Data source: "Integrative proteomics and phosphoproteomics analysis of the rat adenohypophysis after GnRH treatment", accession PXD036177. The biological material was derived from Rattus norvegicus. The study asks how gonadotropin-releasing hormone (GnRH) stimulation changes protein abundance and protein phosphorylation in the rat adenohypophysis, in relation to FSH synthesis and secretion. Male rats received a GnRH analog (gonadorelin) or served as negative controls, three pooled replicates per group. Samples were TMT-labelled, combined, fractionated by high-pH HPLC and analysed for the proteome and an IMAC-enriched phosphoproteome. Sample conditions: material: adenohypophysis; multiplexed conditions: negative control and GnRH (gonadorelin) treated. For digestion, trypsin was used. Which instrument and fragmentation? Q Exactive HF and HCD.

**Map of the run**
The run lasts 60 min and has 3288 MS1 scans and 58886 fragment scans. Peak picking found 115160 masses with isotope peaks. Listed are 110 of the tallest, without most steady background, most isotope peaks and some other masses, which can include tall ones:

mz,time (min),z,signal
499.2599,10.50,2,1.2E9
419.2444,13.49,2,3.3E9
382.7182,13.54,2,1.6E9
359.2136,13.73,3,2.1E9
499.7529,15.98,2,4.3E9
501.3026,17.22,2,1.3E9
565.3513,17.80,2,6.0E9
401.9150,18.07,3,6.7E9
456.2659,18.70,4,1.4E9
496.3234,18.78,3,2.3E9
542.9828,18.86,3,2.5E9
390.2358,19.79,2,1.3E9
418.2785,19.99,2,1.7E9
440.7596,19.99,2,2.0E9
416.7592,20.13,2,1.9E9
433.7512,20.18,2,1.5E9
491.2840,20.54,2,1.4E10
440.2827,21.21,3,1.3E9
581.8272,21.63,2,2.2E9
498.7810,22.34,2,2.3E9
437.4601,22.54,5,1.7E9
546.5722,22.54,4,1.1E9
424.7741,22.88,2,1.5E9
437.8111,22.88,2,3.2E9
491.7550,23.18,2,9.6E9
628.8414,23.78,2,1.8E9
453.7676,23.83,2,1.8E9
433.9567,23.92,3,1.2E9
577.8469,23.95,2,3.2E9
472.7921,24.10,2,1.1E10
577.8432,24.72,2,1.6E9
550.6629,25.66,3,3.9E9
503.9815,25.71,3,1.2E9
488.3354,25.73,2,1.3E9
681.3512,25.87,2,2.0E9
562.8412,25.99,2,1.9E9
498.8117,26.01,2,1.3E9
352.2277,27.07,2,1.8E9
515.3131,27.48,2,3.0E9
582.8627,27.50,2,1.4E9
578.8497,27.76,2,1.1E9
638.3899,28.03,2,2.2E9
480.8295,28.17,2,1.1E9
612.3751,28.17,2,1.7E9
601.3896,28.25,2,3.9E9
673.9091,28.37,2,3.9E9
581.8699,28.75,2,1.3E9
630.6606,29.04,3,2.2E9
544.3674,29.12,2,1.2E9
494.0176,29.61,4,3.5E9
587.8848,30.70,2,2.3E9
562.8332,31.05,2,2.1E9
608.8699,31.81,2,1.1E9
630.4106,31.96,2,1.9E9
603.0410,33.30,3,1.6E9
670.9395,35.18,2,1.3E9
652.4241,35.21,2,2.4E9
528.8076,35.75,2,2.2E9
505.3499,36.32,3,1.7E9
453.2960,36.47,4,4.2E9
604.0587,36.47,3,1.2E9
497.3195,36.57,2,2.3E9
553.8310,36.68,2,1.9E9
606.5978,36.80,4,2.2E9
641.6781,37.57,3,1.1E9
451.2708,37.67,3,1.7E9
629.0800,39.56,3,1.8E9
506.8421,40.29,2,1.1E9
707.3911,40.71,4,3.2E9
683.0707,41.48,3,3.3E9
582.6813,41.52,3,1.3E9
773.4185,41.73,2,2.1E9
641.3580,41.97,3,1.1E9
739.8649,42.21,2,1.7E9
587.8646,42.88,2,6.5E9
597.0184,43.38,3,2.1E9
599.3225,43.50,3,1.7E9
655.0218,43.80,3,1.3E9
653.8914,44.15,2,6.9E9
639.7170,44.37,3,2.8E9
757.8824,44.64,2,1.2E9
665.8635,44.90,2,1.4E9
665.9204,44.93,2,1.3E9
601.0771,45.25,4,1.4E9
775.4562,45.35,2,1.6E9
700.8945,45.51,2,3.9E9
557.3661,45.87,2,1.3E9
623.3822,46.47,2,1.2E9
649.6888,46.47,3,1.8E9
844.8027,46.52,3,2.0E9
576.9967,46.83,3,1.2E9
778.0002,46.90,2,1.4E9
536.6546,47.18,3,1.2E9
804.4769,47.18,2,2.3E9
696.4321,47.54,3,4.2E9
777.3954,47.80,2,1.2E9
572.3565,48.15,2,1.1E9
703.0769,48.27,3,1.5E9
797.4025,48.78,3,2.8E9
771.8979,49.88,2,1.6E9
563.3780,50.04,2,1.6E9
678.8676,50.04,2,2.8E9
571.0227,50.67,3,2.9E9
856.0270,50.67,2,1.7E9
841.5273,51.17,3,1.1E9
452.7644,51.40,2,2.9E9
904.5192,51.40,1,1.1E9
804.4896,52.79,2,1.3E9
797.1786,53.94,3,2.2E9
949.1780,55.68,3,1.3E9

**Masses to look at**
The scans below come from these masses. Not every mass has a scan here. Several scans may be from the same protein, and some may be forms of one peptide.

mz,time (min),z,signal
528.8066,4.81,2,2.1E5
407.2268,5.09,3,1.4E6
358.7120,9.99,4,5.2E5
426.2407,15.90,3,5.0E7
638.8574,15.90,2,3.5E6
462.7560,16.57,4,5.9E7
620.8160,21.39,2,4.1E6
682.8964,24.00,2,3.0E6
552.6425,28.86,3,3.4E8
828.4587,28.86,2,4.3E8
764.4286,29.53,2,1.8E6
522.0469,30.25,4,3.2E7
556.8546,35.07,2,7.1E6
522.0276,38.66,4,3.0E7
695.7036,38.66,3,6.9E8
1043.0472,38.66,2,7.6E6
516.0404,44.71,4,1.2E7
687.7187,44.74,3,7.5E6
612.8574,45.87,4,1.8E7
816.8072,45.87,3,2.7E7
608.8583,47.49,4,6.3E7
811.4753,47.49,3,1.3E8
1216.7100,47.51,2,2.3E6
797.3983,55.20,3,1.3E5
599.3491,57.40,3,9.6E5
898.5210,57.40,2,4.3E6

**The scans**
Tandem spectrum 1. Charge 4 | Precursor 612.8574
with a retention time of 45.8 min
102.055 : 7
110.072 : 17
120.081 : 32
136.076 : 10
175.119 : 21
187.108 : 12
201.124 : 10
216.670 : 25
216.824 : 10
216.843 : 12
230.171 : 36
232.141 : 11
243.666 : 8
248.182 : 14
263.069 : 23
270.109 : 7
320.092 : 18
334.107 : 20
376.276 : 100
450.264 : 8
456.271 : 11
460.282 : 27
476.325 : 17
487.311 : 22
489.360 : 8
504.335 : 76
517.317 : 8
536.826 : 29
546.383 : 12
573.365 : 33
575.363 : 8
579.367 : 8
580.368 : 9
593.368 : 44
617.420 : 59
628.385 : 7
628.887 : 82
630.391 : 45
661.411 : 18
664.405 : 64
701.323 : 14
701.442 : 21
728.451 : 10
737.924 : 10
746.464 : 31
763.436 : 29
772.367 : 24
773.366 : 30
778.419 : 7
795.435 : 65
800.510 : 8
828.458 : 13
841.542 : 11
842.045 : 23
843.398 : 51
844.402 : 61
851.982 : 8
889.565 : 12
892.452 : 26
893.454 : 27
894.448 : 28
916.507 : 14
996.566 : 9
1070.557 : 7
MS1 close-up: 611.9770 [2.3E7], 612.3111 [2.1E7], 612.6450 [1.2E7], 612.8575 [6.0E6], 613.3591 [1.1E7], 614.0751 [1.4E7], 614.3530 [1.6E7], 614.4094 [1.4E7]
Annotated peaks:
376.276 → y1 +K[TMT6plex]
504.335 → y2 +Q
617.420 → y3 +L
746.464 → y4 +E
536.826 → b5++
593.368 → b6++ +L
628.887 → b7++ +A
664.405 → b8++ +A
737.924 → b9++ +M[Oxidation]
795.435 → b10++ +D
851.982 → b11++ +L
916.507 → b12++ +E
487.311 → y2-NH3
728.451 → y4-H2O
841.542 → y5-H2O
263.069 → internal M[Oxidation]D
334.107 → internal AM[Oxidation]D
102.055 → immonium E
230.171 → tag ion
Rank 1: [TMT6plex]-K[TMT6plex]ELENLAAM[Oxidation]DLELQK[TMT6plex] (99%)
Probable co-eluting peptide: [TMT6plex]-MVIGM[Oxidation]DVAASEFYR [z=3] - y1 175.119, b2 460.282, b3 573.365, b4 630.391, y5 701.323, y6 772.367, y7 843.398, b6 892.452

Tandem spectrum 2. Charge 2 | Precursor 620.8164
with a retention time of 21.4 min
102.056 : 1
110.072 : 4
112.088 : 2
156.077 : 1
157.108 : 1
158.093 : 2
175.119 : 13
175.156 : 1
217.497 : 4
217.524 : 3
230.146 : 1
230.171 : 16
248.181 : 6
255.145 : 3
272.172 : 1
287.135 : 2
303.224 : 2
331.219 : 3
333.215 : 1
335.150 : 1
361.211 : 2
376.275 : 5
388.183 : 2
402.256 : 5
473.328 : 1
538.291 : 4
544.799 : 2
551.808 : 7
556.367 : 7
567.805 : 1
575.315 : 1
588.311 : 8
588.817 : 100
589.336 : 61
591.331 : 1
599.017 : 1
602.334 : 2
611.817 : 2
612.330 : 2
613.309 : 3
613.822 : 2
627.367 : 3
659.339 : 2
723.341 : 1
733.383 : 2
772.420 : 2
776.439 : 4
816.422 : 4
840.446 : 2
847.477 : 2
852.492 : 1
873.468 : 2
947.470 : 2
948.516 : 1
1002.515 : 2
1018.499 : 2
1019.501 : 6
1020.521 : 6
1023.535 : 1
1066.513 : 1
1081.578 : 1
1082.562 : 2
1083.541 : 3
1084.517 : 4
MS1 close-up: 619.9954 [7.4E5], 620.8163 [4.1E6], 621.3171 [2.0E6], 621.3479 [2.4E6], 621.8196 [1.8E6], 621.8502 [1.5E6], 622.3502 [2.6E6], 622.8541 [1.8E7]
Annotated peaks:
175.119 → y1 +R
575.315 → y5
733.383 → y7 +AS
361.211 → b1 +[TMT6plex]-M
723.341 → b5
1066.513 → b8 +LTE
157.108 → y1-H2O
158.093 → y1-NH3
287.135 → y2-NH3
388.183 → y3-NH3
816.422 → y8-CH4SO
659.339 → b5-CH4SO
772.420 → b6-CH4SO
873.468 → b7-CH4SO
1002.515 → b8-CH4SO
333.215 → a1
588.817 → prec-CH4SO++
102.056 → immonium E
112.088 → immonium R-NH3
230.171 → tag ion
Rank 1: [TMT6plex]-MM[Oxidation]ASGLTER (85%) or [TMT6plex]-M[Oxidation]MASGLTER (5%)

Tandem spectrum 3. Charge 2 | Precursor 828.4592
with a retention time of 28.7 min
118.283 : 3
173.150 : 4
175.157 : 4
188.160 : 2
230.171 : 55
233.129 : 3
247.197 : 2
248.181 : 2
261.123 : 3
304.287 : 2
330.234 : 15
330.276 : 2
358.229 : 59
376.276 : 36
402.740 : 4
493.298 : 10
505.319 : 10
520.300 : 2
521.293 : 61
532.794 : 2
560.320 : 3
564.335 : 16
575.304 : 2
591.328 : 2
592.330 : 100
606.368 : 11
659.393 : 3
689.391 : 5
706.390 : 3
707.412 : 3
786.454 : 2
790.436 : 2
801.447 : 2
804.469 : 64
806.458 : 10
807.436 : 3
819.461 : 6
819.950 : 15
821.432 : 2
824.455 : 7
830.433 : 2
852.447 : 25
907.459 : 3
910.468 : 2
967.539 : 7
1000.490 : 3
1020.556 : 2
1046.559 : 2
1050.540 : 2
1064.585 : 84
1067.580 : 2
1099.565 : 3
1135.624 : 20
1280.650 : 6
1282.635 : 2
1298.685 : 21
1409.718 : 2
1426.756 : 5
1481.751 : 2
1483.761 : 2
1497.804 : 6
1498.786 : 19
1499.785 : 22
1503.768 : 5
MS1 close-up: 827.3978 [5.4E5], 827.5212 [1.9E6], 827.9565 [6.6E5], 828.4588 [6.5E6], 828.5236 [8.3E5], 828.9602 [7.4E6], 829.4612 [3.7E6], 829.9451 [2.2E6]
Annotated peaks:
376.276 → y1 +K[TMT6plex]
505.319 → y2 +E
606.368 → y3 +T
707.412 → y4 +T
804.469 → y5 +P
402.740 → y5++
967.539 → y6 +Y
1064.585 → y7 +P
532.794 → y7++
1135.624 → y8 +A
1298.685 → y9 +Y
358.229 → b1 +[TMT6plex]-Q
521.293 → b2 +Y
592.330 → b3 +A
852.447 → b5 +PY
1050.540 → b7 +PT
1280.650 → b9 +TE
786.454 → y5-H2O
575.304 → b3-NH3
330.234 → a1
493.298 → a2
564.335 → a3
824.455 → a5
819.950 → prec-NH3++
233.129 → internal PY-CO
261.123 → internal PY
230.171 → tag ion
Rank 1: [TMT6plex]-QYAPYPTTEK[TMT6plex] (99%)

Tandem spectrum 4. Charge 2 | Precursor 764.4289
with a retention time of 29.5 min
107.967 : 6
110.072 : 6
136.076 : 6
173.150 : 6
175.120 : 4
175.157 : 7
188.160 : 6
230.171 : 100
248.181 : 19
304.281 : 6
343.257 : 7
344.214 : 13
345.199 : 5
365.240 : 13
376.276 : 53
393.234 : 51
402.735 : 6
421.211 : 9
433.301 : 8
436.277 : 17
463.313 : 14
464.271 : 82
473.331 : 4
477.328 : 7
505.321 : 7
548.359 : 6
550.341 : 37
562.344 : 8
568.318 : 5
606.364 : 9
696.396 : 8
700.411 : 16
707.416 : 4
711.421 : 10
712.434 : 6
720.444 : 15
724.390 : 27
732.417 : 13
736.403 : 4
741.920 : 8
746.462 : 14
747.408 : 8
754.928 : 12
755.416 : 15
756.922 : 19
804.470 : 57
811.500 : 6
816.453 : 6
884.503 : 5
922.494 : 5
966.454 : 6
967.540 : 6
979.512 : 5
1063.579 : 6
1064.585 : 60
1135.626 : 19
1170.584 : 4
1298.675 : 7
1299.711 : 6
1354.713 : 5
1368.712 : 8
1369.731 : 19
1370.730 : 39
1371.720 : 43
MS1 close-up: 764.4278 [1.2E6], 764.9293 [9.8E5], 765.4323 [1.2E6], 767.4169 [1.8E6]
Relative to scan 3, the neutral mass is about 128.06 Da lighter. The peaks in common include scan 3's y2, y3, y4, y5, y5++, y6, y7 and y8. Shifted by that mass: that scan's b2 to 393.234 (b1 here), b3 to 464.271 (b2 here), b5 to 724.390 (b4 here), b7 to 922.494 (b6 here).
Annotated peaks:
376.276 → y1 +K[TMT6plex]
505.321 → y2 +E
606.364 → y3 +T
707.416 → y4 +T
804.470 → y5 +P
402.735 → y5++
967.540 → y6 +Y
1064.585 → y7 +P
1135.626 → y8 +A
568.318 → y8++
393.234 → b1 +[TMT6plex]-Y
464.271 → b2 +A
724.390 → b4 +PY
922.494 → b6 +PT
365.240 → a1
436.277 → a2
696.396 → a4
755.416 → prec-H2O++
136.076 → immonium Y
230.171 → tag ion
Rank 1: [TMT6plex]-YAPYPTTEK[TMT6plex] (99%)

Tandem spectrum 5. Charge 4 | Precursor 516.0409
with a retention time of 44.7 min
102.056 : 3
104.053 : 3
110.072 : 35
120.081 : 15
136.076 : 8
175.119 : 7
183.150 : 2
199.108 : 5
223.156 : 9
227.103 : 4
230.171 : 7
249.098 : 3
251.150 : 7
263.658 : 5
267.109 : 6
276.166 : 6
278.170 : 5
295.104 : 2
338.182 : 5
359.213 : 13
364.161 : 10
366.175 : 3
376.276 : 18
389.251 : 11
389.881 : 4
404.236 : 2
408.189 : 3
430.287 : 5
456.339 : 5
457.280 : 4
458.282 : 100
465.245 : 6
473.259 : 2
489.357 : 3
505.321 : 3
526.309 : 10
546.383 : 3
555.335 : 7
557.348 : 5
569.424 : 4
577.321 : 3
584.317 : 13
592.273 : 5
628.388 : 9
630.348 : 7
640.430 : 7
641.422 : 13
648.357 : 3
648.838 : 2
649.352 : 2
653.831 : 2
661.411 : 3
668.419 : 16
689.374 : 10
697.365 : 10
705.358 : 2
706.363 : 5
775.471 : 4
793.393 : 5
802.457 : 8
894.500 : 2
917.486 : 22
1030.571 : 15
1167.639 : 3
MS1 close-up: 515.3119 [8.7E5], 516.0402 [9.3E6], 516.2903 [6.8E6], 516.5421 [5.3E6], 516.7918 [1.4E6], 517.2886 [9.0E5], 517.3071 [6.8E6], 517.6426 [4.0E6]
Annotated peaks:
175.119 → y1 +R
276.166 → y2 +T
389.251 → y3 +L
526.309 → y4 +H
263.658 → y4++
689.374 → y5 +Y
802.457 → y6 +I
917.486 → y7 +D
1030.571 → y8 +I
584.317 → y9++ +H
389.881 → y9+++
648.838 → y10++ +E
697.365 → y11++ +P
465.245 → y11+++
359.213 → b1 +[TMT6plex]-E
458.282 → b2 +V
555.335 → b3 +P
668.419 → b4 +I
630.348 → b9++
430.287 → a2
199.108 → internal PE-CO
223.156 → internal HI-CO
227.103 → internal PE
249.098 → internal EH-H2O
251.150 → internal HI
267.109 → internal EH
364.161 → internal PEH
366.175 → internal HID
592.273 → internal PEHID
705.358 → internal PEHIDI
102.056 → immonium E
110.072 → immonium H
136.076 → immonium Y
230.171 → tag ion
Rank 1: [TMT6plex]-EVPIPEHIDIYHLTR (99%)

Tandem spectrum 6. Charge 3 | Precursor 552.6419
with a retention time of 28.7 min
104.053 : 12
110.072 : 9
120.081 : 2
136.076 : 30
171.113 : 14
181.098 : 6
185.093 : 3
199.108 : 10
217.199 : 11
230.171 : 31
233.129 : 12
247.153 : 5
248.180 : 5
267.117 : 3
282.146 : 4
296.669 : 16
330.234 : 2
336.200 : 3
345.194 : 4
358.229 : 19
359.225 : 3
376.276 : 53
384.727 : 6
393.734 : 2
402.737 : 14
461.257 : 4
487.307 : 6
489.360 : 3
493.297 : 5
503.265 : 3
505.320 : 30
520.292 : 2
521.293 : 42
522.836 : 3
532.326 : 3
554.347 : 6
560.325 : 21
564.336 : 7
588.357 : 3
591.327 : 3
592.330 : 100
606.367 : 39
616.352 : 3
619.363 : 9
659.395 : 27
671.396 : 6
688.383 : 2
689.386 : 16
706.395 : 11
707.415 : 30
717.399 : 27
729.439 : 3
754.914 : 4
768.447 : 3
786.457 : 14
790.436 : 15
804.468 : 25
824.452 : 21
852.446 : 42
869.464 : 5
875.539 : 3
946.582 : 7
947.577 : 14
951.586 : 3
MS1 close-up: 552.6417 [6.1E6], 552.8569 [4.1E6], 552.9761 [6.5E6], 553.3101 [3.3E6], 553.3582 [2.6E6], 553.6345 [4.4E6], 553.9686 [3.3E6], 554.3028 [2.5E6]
Same neutral mass as scan 3, in a different charge state and at about the same time. The peaks in common include that scan's b3, b5, y1, y2, y3, y4, y5 and y5++.
Annotated peaks:
376.276 → y1 +K[TMT6plex]
505.320 → y2 +E
606.367 → y3 +T
707.415 → y4 +T
804.468 → y5 +P
402.737 → y5++
358.229 → b1 +[TMT6plex]-Q
521.293 → b2 +Y
592.330 → b3 +A
689.386 → b4 +P
852.446 → b5 +Y
487.307 → y2-H2O
588.357 → y3-H2O
786.457 → y5-H2O
393.734 → y5-H2O++
330.234 → a1
493.297 → a2
564.336 → a3
824.452 → a5
171.113 → internal PT-CO
181.098 → internal PT-H2O
199.108 → internal PT
136.076 → immonium Y
230.171 → tag ion
Rank 1: [TMT6plex]-QYAPYPTTEK[TMT6plex] (99%)
Probable co-eluting peptide: [TMT6plex]-GSSVVMYSNEK[TMT6plex] [z=3] - b3 461.257, b4 560.325, y3 619.363, b5 659.395, y4 706.395, b6 790.436, y5 869.464

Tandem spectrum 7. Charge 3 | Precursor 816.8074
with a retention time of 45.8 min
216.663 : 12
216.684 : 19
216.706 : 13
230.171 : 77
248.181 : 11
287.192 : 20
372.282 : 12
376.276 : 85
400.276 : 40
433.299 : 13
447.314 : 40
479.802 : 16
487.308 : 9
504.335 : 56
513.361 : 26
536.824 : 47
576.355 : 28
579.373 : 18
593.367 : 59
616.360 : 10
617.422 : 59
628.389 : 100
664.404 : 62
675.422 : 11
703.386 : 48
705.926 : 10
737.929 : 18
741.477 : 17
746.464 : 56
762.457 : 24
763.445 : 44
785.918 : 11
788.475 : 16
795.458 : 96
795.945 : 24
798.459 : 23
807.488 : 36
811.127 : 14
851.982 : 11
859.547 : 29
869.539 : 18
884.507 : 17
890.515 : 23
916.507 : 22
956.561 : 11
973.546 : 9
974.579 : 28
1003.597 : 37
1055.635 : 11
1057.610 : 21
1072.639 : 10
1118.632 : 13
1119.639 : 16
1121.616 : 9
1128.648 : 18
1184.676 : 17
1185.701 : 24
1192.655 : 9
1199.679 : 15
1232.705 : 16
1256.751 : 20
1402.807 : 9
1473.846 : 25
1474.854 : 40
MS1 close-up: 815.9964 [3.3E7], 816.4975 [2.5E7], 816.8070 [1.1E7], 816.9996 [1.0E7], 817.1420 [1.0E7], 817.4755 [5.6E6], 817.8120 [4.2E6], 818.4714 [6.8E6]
Same neutral mass as scan 1, at another charge and at about the same time. Shared peaks include that scan's b8++, b9++, b11++, b12++, y1, y2, y3 and y4.
Annotated peaks:
376.276 → y1 +K[TMT6plex]
504.335 → y2 +Q
617.422 → y3 +L
746.464 → y4 +E
859.547 → y5 +L
974.579 → y6 +D
1121.616 → y7 +M[Oxidation]
1192.655 → y8 +A
479.802 → b4++
1072.639 → b5 +N
536.824 → b5++
1185.701 → b6 +L
593.367 → b6++
1256.751 → b7 +A
664.404 → b8++ +A
1474.854 → b9 +M[Oxidation]
737.929 → b9++
851.982 → b11++ +DL
916.507 → b12++ +E
487.308 → y2-NH3
956.561 → y6-H2O
1057.610 → y7-CH4SO
1128.648 → y8-CH4SO
1199.679 → y9-CH4SO
811.127 → prec-NH3+++
230.171 → tag ion
Rank 1: [TMT6plex]-K[TMT6plex]ELENLAAM[Oxidation]DLELQK[TMT6plex] (99%)

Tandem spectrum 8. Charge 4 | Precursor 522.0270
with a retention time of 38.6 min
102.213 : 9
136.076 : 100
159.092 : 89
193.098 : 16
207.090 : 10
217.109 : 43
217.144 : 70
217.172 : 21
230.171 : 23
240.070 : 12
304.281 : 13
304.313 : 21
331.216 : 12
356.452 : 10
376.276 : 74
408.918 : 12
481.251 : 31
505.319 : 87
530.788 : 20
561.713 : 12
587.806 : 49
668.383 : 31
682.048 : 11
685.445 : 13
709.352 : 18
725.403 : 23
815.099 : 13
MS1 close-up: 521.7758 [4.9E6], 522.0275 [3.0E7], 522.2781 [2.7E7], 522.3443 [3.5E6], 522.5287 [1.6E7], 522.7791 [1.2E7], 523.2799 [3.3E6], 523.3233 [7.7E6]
Annotated peaks:
376.276 → y1 +K[TMT6plex]
505.319 → y2 +E
668.383 → y3 +Y
725.403 → y4 +G
481.251 → b6++
530.788 → b7++ +V
587.806 → b8++ +N
709.352 → b10++ +WG
136.076 → immonium Y
159.092 → immonium W
230.171 → tag ion
Rank 1: [TMT6plex]-RPFSEDVNWGYEK[TMT6plex] (99%)

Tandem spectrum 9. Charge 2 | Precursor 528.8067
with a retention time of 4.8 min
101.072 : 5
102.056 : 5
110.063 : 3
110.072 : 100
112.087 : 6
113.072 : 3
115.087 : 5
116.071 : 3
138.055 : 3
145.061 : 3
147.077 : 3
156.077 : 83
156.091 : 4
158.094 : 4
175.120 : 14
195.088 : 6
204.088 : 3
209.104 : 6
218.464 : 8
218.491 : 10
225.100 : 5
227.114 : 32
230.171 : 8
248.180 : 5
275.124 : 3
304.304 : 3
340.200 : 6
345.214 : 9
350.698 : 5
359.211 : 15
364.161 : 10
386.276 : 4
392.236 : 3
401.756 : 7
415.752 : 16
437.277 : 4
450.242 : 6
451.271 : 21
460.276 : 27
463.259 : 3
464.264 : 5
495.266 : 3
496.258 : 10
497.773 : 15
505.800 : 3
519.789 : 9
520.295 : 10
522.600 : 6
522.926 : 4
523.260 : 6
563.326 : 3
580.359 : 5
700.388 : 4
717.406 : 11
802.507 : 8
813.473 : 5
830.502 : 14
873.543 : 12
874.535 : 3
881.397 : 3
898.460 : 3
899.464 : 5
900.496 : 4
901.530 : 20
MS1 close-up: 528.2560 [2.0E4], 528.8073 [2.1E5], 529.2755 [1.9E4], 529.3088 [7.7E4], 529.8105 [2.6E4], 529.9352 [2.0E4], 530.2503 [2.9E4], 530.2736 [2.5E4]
Annotated peaks:
156.077 → y1 +H
227.114 → y2 +A
340.200 → y3 +L
386.276 → b1 +[TMT6plex]-R
580.359 → b3 +GH
717.406 → b4 +H
359.211 → b4++
830.502 → b5 +L
415.752 → b5++
901.530 → b6 +A
451.271 → b6++
209.104 → y2-H2O
563.326 → b3-NH3
700.388 → b4-NH3
350.698 → b4-NH3++
813.473 → b5-NH3
802.507 → a5
873.543 → a6
520.295 → prec-NH3++
195.088 → internal GH
275.124 → internal HH
110.072 → immonium H
112.087 → immonium R-NH3
230.171 → tag ion
Rank 1: [TMT6plex]-RGHHLAH (90%)

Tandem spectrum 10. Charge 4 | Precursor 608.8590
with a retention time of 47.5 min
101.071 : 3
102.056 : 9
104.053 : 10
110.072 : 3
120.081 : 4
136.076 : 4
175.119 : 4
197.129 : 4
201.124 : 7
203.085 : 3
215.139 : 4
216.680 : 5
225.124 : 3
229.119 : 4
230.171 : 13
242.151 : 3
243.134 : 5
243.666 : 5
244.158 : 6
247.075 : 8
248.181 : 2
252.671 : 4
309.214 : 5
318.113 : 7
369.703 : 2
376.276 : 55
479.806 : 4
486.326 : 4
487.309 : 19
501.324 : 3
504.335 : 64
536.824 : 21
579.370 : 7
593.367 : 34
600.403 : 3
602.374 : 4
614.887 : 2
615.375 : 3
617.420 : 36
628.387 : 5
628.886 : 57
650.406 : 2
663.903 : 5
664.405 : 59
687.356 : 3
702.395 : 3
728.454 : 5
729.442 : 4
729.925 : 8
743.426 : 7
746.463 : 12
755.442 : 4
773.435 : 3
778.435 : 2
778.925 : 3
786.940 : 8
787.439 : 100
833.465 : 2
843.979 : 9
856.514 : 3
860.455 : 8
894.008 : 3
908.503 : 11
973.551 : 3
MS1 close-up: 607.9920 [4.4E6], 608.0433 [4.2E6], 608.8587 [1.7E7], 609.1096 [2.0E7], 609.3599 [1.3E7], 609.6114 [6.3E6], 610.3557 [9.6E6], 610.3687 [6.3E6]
Against scan 7, the neutral mass is about 15.99 Da lighter. The peaks in common include that scan's b4++, b5++, b6++, b8++, y1, y2, y3 and y4. Moved by the same mass, divided by the ion's charge: scan 7's b9++ to 729.925, b11++ to 843.979, b12++ to 908.503.
Annotated peaks:
376.276 → y1 +K[TMT6plex]
504.335 → y2 +Q
252.671 → y2++
617.420 → y3 +L
309.214 → y3++
746.463 → y4 +E
479.806 → b4++
536.824 → b5++ +N
593.367 → b6++ +L
628.886 → b7++ +A
664.405 → b8++ +A
729.925 → b9++ +M
787.439 → b10++ +D
843.979 → b11++ +L
908.503 → b12++ +E
486.326 → y2-H2O
487.309 → y2-NH3
244.158 → y2-NH3++
728.454 → y4-H2O
729.442 → y4-NH3
778.435 → b10-H2O++
778.925 → b10-NH3++
201.124 → internal DL-CO
203.085 → internal AM
215.139 → internal EL-CO
225.124 → internal EL-H2O
229.119 → internal DL
242.151 → internal LQ
243.134 → internal EL
247.075 → internal MD
318.113 → internal AMD
101.071 → immonium Q
102.056 → immonium E
104.053 → immonium M
230.171 → tag ion
Rank 1: [TMT6plex]-K[TMT6plex]ELENLAAMDLELQK[TMT6plex] (99%)

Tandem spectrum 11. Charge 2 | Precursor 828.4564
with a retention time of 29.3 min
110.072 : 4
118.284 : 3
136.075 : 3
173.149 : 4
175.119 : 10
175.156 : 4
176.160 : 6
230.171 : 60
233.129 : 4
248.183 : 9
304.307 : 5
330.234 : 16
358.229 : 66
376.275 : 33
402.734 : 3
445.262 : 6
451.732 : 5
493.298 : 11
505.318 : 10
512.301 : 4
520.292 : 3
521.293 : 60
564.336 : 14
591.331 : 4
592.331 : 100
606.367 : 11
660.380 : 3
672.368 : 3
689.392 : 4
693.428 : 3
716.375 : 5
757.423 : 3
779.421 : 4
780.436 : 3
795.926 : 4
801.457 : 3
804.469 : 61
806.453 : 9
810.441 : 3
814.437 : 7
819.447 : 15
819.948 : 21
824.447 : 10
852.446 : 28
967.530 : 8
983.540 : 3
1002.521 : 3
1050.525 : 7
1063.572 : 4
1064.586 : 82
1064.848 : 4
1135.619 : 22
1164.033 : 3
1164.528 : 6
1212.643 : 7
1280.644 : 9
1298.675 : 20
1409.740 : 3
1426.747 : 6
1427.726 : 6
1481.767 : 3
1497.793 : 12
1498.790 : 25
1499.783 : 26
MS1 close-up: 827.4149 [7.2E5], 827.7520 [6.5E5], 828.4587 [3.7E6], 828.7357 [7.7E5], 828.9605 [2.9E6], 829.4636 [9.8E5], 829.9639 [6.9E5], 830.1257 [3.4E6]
Same precursor as scan 3. The peaks in common include that scan's y2, y3, y5, y5++, y6, y7, y8 and y9.
Annotated peaks:
376.275 → y1 +K[TMT6plex]
505.318 → y2 +E
606.367 → y3 +T
804.469 → y5 +PT
402.734 → y5++
967.530 → y6 +Y
1064.586 → y7 +P
1135.619 → y8 +A
1298.675 → y9 +Y
358.229 → b1 +[TMT6plex]-Q
521.293 → b2 +Y
592.331 → b3 +A
689.392 → b4 +P
852.446 → b5 +Y
1280.644 → b9
330.234 → a1
493.298 → a2
564.336 → a3
824.447 → a5
819.447 → prec-H2O++
819.948 → prec-NH3++
136.075 → immonium Y
230.171 → tag ion
Rank 1: [TMT6plex]-QYAPYPTTEK[TMT6plex] (99%)

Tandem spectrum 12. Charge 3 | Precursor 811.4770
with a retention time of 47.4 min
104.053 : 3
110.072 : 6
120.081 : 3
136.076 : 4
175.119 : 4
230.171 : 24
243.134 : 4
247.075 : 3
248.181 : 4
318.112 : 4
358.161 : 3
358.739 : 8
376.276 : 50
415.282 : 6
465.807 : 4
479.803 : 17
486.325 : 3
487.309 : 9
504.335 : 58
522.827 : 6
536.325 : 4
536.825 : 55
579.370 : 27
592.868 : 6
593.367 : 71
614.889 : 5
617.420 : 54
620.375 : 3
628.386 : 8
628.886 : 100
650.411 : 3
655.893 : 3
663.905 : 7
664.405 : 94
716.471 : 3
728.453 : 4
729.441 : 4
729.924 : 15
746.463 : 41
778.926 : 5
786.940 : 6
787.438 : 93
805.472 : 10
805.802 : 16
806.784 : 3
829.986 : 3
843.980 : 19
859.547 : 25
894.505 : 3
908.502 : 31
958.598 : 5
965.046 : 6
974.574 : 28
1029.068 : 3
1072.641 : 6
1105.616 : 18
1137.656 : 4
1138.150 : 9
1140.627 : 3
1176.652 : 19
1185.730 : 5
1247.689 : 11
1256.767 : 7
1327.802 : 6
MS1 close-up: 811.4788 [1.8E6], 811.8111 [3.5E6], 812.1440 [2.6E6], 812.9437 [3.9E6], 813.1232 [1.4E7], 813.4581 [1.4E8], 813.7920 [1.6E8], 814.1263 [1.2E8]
The same neutral mass as scan 10, in a different charge state and at about the same time. Shared peaks include that scan's b9++, b10++, b11++, b12++, y1, y2, y3 and y4.
Annotated peaks:
376.276 → y1 +K[TMT6plex]
504.335 → y2 +Q
617.420 → y3 +L
746.463 → y4 +E
859.547 → y5 +L
974.574 → y6 +D
1105.616 → y7 +M
1176.652 → y8 +A
1247.689 → y9 +A
716.471 → b2 +[TMT6plex]-K[TMT6plex]E
358.739 → b2++
415.282 → b3++ +L
958.598 → b4 +E
479.803 → b4++
1072.641 → b5 +N
536.825 → b5++
1185.730 → b6 +L
593.367 → b6++
1256.767 → b7 +A
628.886 → b7++
1327.802 → b8 +A
664.405 → b8++
729.924 → b9++ +M
787.438 → b10++ +D
843.980 → b11++ +L
908.502 → b12++ +E
965.046 → b13++ +L
1029.068 → b14++ +Q
486.325 → y2-H2O
487.309 → y2-NH3
728.453 → y4-H2O
729.441 → y4-NH3
620.375 → b7-NH3++
655.893 → b8-NH3++
778.926 → b10-NH3++
805.472 → prec-H2O+++
805.802 → prec-NH3+++
243.134 → internal EL
247.075 → internal MD
318.112 → internal AMD
358.161 → internal DLE
104.053 → immonium M
230.171 → tag ion
Rank 1: [TMT6plex]-K[TMT6plex]ELENLAAMDLELQK[TMT6plex] (99%)

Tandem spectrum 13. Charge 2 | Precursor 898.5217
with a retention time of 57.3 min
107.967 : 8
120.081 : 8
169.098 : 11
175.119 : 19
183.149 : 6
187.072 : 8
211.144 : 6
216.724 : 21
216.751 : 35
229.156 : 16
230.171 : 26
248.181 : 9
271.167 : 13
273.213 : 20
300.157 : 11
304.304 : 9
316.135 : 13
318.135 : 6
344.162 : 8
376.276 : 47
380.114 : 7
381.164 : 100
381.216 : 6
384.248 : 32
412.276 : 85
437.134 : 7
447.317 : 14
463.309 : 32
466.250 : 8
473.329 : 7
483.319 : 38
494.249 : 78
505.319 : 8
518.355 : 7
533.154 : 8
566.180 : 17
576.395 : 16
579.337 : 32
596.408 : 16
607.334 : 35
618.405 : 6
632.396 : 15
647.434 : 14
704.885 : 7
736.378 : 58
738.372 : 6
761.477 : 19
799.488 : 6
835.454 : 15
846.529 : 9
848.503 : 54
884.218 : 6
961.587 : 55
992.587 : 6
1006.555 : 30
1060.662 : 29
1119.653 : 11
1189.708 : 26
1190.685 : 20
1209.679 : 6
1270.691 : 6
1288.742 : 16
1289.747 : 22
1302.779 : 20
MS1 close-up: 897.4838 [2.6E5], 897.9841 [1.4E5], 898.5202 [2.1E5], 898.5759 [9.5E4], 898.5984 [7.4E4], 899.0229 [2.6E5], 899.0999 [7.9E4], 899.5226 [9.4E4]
Annotated peaks:
376.276 → y1 +K[TMT6plex]
463.309 → y2 +S
576.395 → y3 +L
647.434 → y4 +A
761.477 → y5 +N
848.503 → y6 +S
961.587 → y7 +L
1060.662 → y8 +V
1189.708 → y9 +E
1302.779 → y10 +I
381.164 → b1 +[TMT6plex]-C[Trioxidation]
494.249 → b2 +I
607.334 → b3 +I
736.378 → b4 +E
835.454 → b5 +V
466.250 → a2
579.337 → a3
230.171 → tag ion
Rank 1: [TMT6plex]-C[Trioxidation]IIEVLSNALSK[TMT6plex] (90%)

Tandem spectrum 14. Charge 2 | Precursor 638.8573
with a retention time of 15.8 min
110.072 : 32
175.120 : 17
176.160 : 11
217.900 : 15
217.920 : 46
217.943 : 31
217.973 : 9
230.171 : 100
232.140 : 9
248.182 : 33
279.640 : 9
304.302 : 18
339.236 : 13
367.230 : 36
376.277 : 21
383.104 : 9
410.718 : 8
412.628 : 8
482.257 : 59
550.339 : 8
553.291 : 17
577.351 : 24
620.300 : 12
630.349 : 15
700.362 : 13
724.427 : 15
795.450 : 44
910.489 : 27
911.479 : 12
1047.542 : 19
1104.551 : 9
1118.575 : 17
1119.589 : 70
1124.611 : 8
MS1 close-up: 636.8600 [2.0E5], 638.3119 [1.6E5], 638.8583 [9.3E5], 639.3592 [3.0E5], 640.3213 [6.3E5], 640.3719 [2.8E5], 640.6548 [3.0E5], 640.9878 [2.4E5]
Annotated peaks:
376.277 → y1 +K[TMT6plex]
577.351 → y3 +SN
724.427 → y4 +F
795.450 → y5 +A
910.489 → y6 +N[Deamidated]
367.230 → b1 +[TMT6plex]-H
482.257 → b2 +N[Deamidated]
553.291 → b3 +A
700.362 → b4 +F
339.236 → a1
630.349 → prec-NH3++
110.072 → immonium H
230.171 → tag ion
Rank 1: [TMT6plex]-HN[Deamidated]AFSNK[TMT6plex] (99%)

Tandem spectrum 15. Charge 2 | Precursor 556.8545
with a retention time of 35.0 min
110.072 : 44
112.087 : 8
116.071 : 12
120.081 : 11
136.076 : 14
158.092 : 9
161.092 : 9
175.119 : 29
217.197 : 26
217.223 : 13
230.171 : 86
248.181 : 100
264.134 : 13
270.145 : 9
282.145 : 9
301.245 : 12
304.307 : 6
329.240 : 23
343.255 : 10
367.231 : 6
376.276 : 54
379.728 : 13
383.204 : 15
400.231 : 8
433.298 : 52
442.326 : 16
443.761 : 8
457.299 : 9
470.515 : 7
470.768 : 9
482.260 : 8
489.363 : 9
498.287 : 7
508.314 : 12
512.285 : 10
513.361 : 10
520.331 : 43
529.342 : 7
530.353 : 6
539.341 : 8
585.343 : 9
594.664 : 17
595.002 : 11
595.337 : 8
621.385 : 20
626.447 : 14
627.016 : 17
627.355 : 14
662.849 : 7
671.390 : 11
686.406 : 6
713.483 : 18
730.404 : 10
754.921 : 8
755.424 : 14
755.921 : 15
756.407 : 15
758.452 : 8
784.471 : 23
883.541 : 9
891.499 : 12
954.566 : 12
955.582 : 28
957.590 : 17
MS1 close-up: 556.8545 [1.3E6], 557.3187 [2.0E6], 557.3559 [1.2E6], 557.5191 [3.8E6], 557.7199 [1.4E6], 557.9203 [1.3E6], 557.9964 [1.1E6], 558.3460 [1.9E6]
Annotated peaks:
175.119 → y1 +R
400.231 → y4 +PGA
671.390 → y7 +ALS
784.471 → y8 +L
329.240 → b1 +[TMT6plex]-V
442.326 → b2 +L
513.361 → b3 +A
626.447 → b4 +L
713.483 → b5 +S
158.092 → y1-NH3
383.204 → y4-NH3
301.245 → a1
112.087 → immonium R-NH3
230.171 → tag ion
Rank 1: [TMT6plex]-VLALSPGAR (99%)

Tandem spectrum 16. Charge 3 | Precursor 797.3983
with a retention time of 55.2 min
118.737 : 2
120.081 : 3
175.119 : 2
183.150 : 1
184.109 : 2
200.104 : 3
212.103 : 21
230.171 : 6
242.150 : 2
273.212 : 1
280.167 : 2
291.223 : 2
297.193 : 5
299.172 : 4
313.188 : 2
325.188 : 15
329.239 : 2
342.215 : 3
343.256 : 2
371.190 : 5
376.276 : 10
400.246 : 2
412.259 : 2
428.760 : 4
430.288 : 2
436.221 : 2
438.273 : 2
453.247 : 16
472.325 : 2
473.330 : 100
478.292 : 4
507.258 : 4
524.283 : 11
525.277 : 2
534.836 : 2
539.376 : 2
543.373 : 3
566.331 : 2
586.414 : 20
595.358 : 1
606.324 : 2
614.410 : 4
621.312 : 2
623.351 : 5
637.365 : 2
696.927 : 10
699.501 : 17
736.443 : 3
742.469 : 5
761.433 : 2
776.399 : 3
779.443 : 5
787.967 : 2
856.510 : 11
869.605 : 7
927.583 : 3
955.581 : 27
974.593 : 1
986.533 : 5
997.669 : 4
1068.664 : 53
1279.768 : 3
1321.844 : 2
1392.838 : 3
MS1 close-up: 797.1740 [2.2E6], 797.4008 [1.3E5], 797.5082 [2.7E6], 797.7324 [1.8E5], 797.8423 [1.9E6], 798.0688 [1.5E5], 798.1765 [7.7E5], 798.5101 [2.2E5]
Annotated peaks: none
Rank 1: no confident match
Seems to contain ions of: [TMT6plex]-VTIAQGGVLPNIQAVLLPK[TMT6plex] [z=3] - y1 376.276, b2 430.288, y2 473.330, b3 543.373, y3 586.414, b4 614.410, y4 699.501, b5 742.469, b7 856.510, y6 869.605, b8 955.581, b9 1068.664, y10 1321.844, b12 1392.838

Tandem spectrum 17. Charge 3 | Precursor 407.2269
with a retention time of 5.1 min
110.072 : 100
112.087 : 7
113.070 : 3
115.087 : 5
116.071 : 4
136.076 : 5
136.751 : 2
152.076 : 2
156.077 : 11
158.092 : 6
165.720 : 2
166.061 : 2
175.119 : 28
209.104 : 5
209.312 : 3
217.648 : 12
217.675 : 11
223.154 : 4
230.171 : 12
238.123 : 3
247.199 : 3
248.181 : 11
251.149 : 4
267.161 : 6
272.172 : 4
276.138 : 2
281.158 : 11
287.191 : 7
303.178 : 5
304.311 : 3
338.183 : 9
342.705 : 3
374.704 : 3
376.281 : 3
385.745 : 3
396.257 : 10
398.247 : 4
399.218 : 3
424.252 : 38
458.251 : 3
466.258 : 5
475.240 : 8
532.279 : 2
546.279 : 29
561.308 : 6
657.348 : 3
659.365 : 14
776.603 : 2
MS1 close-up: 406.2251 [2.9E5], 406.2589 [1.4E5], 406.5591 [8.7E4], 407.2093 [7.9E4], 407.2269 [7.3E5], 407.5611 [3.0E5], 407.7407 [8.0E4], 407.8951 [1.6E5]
Annotated peaks:
175.119 → y1 +R
338.183 → y2 +Y
475.240 → y3 +H
238.123 → y3++
546.279 → y4 +A
659.365 → y5 +L
287.191 → b1 +[TMT6plex]-G
424.252 → b2 +H
561.308 → b3 +H
281.158 → b3++
158.092 → y1-NH3
396.257 → a2
209.104 → internal AH
223.154 → internal HL-CO
251.149 → internal HL
110.072 → immonium H
112.087 → immonium R-NH3
136.076 → immonium Y
230.171 → tag ion
Rank 1: [TMT6plex]-GHHLAHYR (99%)

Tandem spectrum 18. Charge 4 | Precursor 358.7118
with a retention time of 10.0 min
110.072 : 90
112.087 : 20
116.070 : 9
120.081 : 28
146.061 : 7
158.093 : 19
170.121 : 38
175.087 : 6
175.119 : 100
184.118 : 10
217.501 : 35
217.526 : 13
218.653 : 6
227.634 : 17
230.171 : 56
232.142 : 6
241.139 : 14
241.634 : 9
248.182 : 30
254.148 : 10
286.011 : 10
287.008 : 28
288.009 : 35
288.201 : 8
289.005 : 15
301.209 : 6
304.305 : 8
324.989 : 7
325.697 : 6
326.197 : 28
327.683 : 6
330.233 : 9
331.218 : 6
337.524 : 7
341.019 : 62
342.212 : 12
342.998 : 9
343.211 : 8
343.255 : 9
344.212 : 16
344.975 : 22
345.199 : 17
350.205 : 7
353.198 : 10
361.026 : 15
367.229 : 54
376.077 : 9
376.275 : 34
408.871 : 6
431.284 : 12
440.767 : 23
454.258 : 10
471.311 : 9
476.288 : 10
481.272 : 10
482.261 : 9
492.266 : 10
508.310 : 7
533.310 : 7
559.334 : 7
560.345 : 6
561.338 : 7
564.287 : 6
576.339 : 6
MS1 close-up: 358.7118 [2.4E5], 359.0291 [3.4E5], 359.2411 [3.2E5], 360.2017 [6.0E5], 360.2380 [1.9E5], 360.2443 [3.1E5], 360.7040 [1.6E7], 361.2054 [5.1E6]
Annotated peaks:
175.119 → y1 +R
440.767 → y5++
476.288 → y6++ +A
533.310 → y7++ +N
367.229 → b1 +[TMT6plex]-H
184.118 → b1++
481.272 → b2 +N
241.139 → b2++
158.093 → y1-NH3
110.072 → immonium H
112.087 → immonium R-NH3
120.081 → immonium F
230.171 → tag ion
Rank 1: [TMT6plex]-HNAFSNK[TMT6plex]R (95%)

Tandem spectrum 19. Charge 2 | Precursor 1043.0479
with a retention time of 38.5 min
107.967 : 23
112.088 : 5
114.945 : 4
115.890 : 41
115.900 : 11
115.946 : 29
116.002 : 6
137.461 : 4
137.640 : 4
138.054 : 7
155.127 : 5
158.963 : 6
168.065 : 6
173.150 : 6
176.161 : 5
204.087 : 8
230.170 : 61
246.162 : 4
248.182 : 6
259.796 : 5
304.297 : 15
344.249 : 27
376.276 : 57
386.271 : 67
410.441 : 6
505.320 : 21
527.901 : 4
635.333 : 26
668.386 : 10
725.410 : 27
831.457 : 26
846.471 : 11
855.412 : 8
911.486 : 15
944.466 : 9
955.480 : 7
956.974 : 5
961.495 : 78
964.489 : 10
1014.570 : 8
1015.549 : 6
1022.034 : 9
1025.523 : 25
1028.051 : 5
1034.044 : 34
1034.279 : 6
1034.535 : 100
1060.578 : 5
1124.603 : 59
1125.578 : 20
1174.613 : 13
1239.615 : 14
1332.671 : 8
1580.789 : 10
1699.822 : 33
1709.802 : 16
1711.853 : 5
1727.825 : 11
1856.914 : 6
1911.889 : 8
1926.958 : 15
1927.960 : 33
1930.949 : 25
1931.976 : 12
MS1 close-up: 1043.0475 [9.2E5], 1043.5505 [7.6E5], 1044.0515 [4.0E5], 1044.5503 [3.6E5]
Same neutral mass as scan 8, in a different charge state and at about the same time. Recurring here: scan 8's y1, y2, y3 and y4.
Annotated peaks:
376.276 → y1 +K[TMT6plex]
505.320 → y2 +E
668.386 → y3 +Y
725.410 → y4 +G
911.486 → y5 +W
1025.523 → y6 +N
1124.603 → y7 +V
1239.615 → y8 +D
1699.822 → y12
386.271 → b1 +[TMT6plex]-R
846.471 → b5
961.495 → b6 +D
1060.578 → b7 +V
1174.613 → b8 +N
1580.789 → b11 +WGY
1709.802 → b12 +E
855.412 → b12++
944.466 → b6-NH3
1034.044 → prec-H2O++
1034.535 → prec-NH3++
112.088 → immonium R-NH3
230.170 → tag ion
Rank 1: [TMT6plex]-RPFSEDVNWGYEK[TMT6plex] (99%)

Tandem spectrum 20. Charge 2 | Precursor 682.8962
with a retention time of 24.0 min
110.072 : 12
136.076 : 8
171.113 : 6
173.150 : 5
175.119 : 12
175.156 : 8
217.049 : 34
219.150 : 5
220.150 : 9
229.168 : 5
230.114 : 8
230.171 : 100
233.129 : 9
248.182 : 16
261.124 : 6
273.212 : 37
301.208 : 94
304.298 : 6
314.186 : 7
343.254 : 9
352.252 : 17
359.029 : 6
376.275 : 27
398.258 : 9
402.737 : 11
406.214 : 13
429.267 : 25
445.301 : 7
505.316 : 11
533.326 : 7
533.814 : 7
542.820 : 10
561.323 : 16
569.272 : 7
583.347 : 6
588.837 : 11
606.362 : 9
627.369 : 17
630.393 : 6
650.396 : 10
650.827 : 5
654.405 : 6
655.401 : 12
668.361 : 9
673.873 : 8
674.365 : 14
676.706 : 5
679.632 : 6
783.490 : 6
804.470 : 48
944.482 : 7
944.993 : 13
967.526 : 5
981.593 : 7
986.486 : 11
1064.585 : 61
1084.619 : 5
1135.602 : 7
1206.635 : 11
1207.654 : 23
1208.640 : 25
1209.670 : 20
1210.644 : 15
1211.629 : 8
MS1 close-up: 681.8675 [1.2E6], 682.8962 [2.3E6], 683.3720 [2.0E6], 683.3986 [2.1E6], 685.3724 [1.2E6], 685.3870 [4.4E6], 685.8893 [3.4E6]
Relative to scan 4, this peptide measures about 163.07 Da lighter. Recurring here: that scan's y1, y2, y3, y5, y5++, y6 and y7. Shifted by that mass: scan 4's b2 to 301.208 (b1 here), b4 to 561.323 (b3 here).
Annotated peaks:
376.275 → y1 +K[TMT6plex]
505.316 → y2 +E
606.362 → y3 +T
804.470 → y5 +PT
402.737 → y5++
967.526 → y6 +Y
1064.585 → y7 +P
301.208 → b1 +[TMT6plex]-A
398.258 → b2 +P
561.323 → b3 +Y
273.212 → a1
533.326 → a3
136.076 → immonium Y
230.171 → tag ion
Rank 1: [TMT6plex]-APYPTTEK[TMT6plex] (98%)

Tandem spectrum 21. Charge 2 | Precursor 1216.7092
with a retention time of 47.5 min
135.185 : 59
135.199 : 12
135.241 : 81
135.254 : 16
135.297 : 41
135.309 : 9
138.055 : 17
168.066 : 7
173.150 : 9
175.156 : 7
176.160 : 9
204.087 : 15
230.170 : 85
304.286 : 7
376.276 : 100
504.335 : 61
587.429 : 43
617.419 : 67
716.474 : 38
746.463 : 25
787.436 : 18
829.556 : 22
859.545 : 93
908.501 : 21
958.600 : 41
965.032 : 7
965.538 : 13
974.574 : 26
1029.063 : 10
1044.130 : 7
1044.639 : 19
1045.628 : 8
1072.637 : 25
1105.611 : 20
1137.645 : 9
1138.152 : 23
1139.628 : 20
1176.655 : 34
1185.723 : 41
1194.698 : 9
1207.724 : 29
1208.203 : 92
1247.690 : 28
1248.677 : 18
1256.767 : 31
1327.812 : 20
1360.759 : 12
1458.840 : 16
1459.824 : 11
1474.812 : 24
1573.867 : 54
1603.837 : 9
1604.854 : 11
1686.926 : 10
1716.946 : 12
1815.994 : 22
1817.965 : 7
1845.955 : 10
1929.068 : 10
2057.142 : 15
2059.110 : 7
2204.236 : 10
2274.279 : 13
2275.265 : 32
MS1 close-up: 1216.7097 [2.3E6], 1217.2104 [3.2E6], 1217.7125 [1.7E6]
The same neutral mass as scan 10, at another charge and at about the same time. Recurring here: that scan's b10++, b12++, y1, y2, y3 and y4.
Annotated peaks:
376.276 → y1 +K[TMT6plex]
504.335 → y2 +Q
617.419 → y3 +L
746.463 → y4 +E
859.545 → y5 +L
974.574 → y6 +D
1105.611 → y7 +M
1176.655 → y8 +A
1247.690 → y9 +A
1360.759 → y10 +L
1474.812 → y11 +N
1603.837 → y12 +E
1716.946 → y13 +L
587.429 → b1 +[TMT6plex]-K[TMT6plex]
716.474 → b2 +E
829.556 → b3 +L
958.600 → b4 +E
1072.637 → b5 +N
1185.723 → b6 +L
1256.767 → b7 +A
1327.812 → b8 +A
1458.840 → b9 +M
1573.867 → b10 +D
787.436 → b10++
1815.994 → b12 +LE
908.501 → b12++
1929.068 → b13 +L
965.032 → b13++
2057.142 → b14 +Q
1029.063 → b14++
1044.639 → a5
1208.203 → prec-NH3++
230.170 → tag ion
965.538 → b13++ isotope
1604.854 → y12 isotope
Rank 1: [TMT6plex]-K[TMT6plex]ELENLAAMDLELQK[TMT6plex] (99%)

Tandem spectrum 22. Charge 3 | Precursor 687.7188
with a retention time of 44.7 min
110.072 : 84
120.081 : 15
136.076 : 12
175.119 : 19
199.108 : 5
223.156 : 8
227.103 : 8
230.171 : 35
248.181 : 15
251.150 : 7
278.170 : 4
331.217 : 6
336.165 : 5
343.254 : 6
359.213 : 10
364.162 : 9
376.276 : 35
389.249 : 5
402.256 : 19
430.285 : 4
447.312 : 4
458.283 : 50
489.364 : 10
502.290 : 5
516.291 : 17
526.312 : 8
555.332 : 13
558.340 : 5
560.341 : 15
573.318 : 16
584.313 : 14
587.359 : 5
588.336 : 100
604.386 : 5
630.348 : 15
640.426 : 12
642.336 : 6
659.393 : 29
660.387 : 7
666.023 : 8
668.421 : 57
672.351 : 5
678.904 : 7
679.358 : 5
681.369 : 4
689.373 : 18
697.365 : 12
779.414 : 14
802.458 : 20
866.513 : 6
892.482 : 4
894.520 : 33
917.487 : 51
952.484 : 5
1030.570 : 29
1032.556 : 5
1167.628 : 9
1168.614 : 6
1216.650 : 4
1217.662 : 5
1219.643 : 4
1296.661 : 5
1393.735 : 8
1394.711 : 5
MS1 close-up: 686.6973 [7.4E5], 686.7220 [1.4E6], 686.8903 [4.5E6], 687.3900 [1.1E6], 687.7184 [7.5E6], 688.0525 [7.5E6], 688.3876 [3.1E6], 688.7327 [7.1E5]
Same neutral mass as scan 5, in a different charge state and at about the same time. Recurring here: that scan's y3, y4, y5, y6, y7, y8, y9++ and y11++.
Annotated peaks:
175.119 → y1 +R
389.249 → y3 +LT
526.312 → y4 +H
689.373 → y5 +Y
802.458 → y6 +I
917.487 → y7 +D
1030.570 → y8 +I
1167.628 → y9 +H
584.313 → y9++
1296.661 → y10 +E
1393.735 → y11 +P
697.365 → y11++
359.213 → b1 +[TMT6plex]-E
458.283 → b2 +V
555.332 → b3 +P
668.421 → b4 +I
894.520 → b6 +PE
516.291 → b7++ +H
630.348 → b9++ +ID
672.351 → y5-NH3
331.217 → a1
430.285 → a2
640.426 → a4
199.108 → internal PE-CO
223.156 → internal HI-CO
227.103 → internal PE
251.150 → internal HI
364.162 → internal PEH
110.072 → immonium H
136.076 → immonium Y
230.171 → tag ion
Rank 1: [TMT6plex]-EVPIPEHIDIYHLTR (99%)

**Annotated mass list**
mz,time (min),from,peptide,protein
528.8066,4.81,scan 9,[TMT6plex]-RGHHLAH,Chgb
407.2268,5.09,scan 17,[TMT6plex]-GHHLAHYR,Chgb
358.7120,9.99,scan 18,[TMT6plex]-HNAFSNK[TMT6plex]R,Chgb
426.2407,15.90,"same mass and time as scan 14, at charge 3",[TMT6plex]-HN[Deamidated]AFSNK[TMT6plex],Chgb
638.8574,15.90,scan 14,[TMT6plex]-HN[Deamidated]AFSNK[TMT6plex],Chgb
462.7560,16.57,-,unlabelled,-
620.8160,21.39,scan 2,[TMT6plex]-MM[Oxidation]ASGLTER (site uncertain),Abcf2
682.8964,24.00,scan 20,[TMT6plex]-APYPTTEK[TMT6plex],Chgb
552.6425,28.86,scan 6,[TMT6plex]-QYAPYPTTEK[TMT6plex],Chgb
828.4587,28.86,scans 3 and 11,[TMT6plex]-QYAPYPTTEK[TMT6plex],Chgb
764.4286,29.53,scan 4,[TMT6plex]-YAPYPTTEK[TMT6plex],Chgb
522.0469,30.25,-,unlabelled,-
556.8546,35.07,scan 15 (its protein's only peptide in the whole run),[TMT6plex]-VLALSPGAR,Pex6 (rests on one peptide)
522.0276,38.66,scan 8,[TMT6plex]-RPFSEDVNWGYEK[TMT6plex],Chgb
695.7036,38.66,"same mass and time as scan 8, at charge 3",[TMT6plex]-RPFSEDVNWGYEK[TMT6plex],Chgb
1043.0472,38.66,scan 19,[TMT6plex]-RPFSEDVNWGYEK[TMT6plex],Chgb
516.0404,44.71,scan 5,[TMT6plex]-EVPIPEHIDIYHLTR,Abcf2
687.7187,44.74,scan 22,[TMT6plex]-EVPIPEHIDIYHLTR,Abcf2
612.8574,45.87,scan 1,[TMT6plex]-K[TMT6plex]ELENLAAM[Oxidation]DLELQK[TMT6plex],Chgb
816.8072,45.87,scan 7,[TMT6plex]-K[TMT6plex]ELENLAAM[Oxidation]DLELQK[TMT6plex],Chgb
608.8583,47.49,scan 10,[TMT6plex]-K[TMT6plex]ELENLAAMDLELQK[TMT6plex],Chgb
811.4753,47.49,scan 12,[TMT6plex]-K[TMT6plex]ELENLAAMDLELQK[TMT6plex],Chgb
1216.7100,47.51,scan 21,[TMT6plex]-K[TMT6plex]ELENLAAMDLELQK[TMT6plex],Chgb
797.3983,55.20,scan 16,unlabelled,-
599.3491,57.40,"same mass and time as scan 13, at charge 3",[TMT6plex]-C[Trioxidation]IIEVLSNALSK[TMT6plex],Chgb
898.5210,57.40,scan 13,[TMT6plex]-C[Trioxidation]IIEVLSNALSK[TMT6plex],Chgb

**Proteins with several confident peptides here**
- Scans 1, 3, 4, 6, 7, 8, 9, 10, 11, 12, 13, 14, 17, 18, 19, 20 and 21: 10 peptides of Secretogranin-1 (Chgb, O35314). These scans cover residues 36-47, 194-201, 323-331, 500-509, 571-583 and 652-666 of its 675 residues.
- Scans 2, 5 and 22: 2 peptides of ATP binding cassette subfamily F member 2 (Abcf2, A0A096MIV5). These scans cover residues 139-153 and 370-378 of its 627 residues.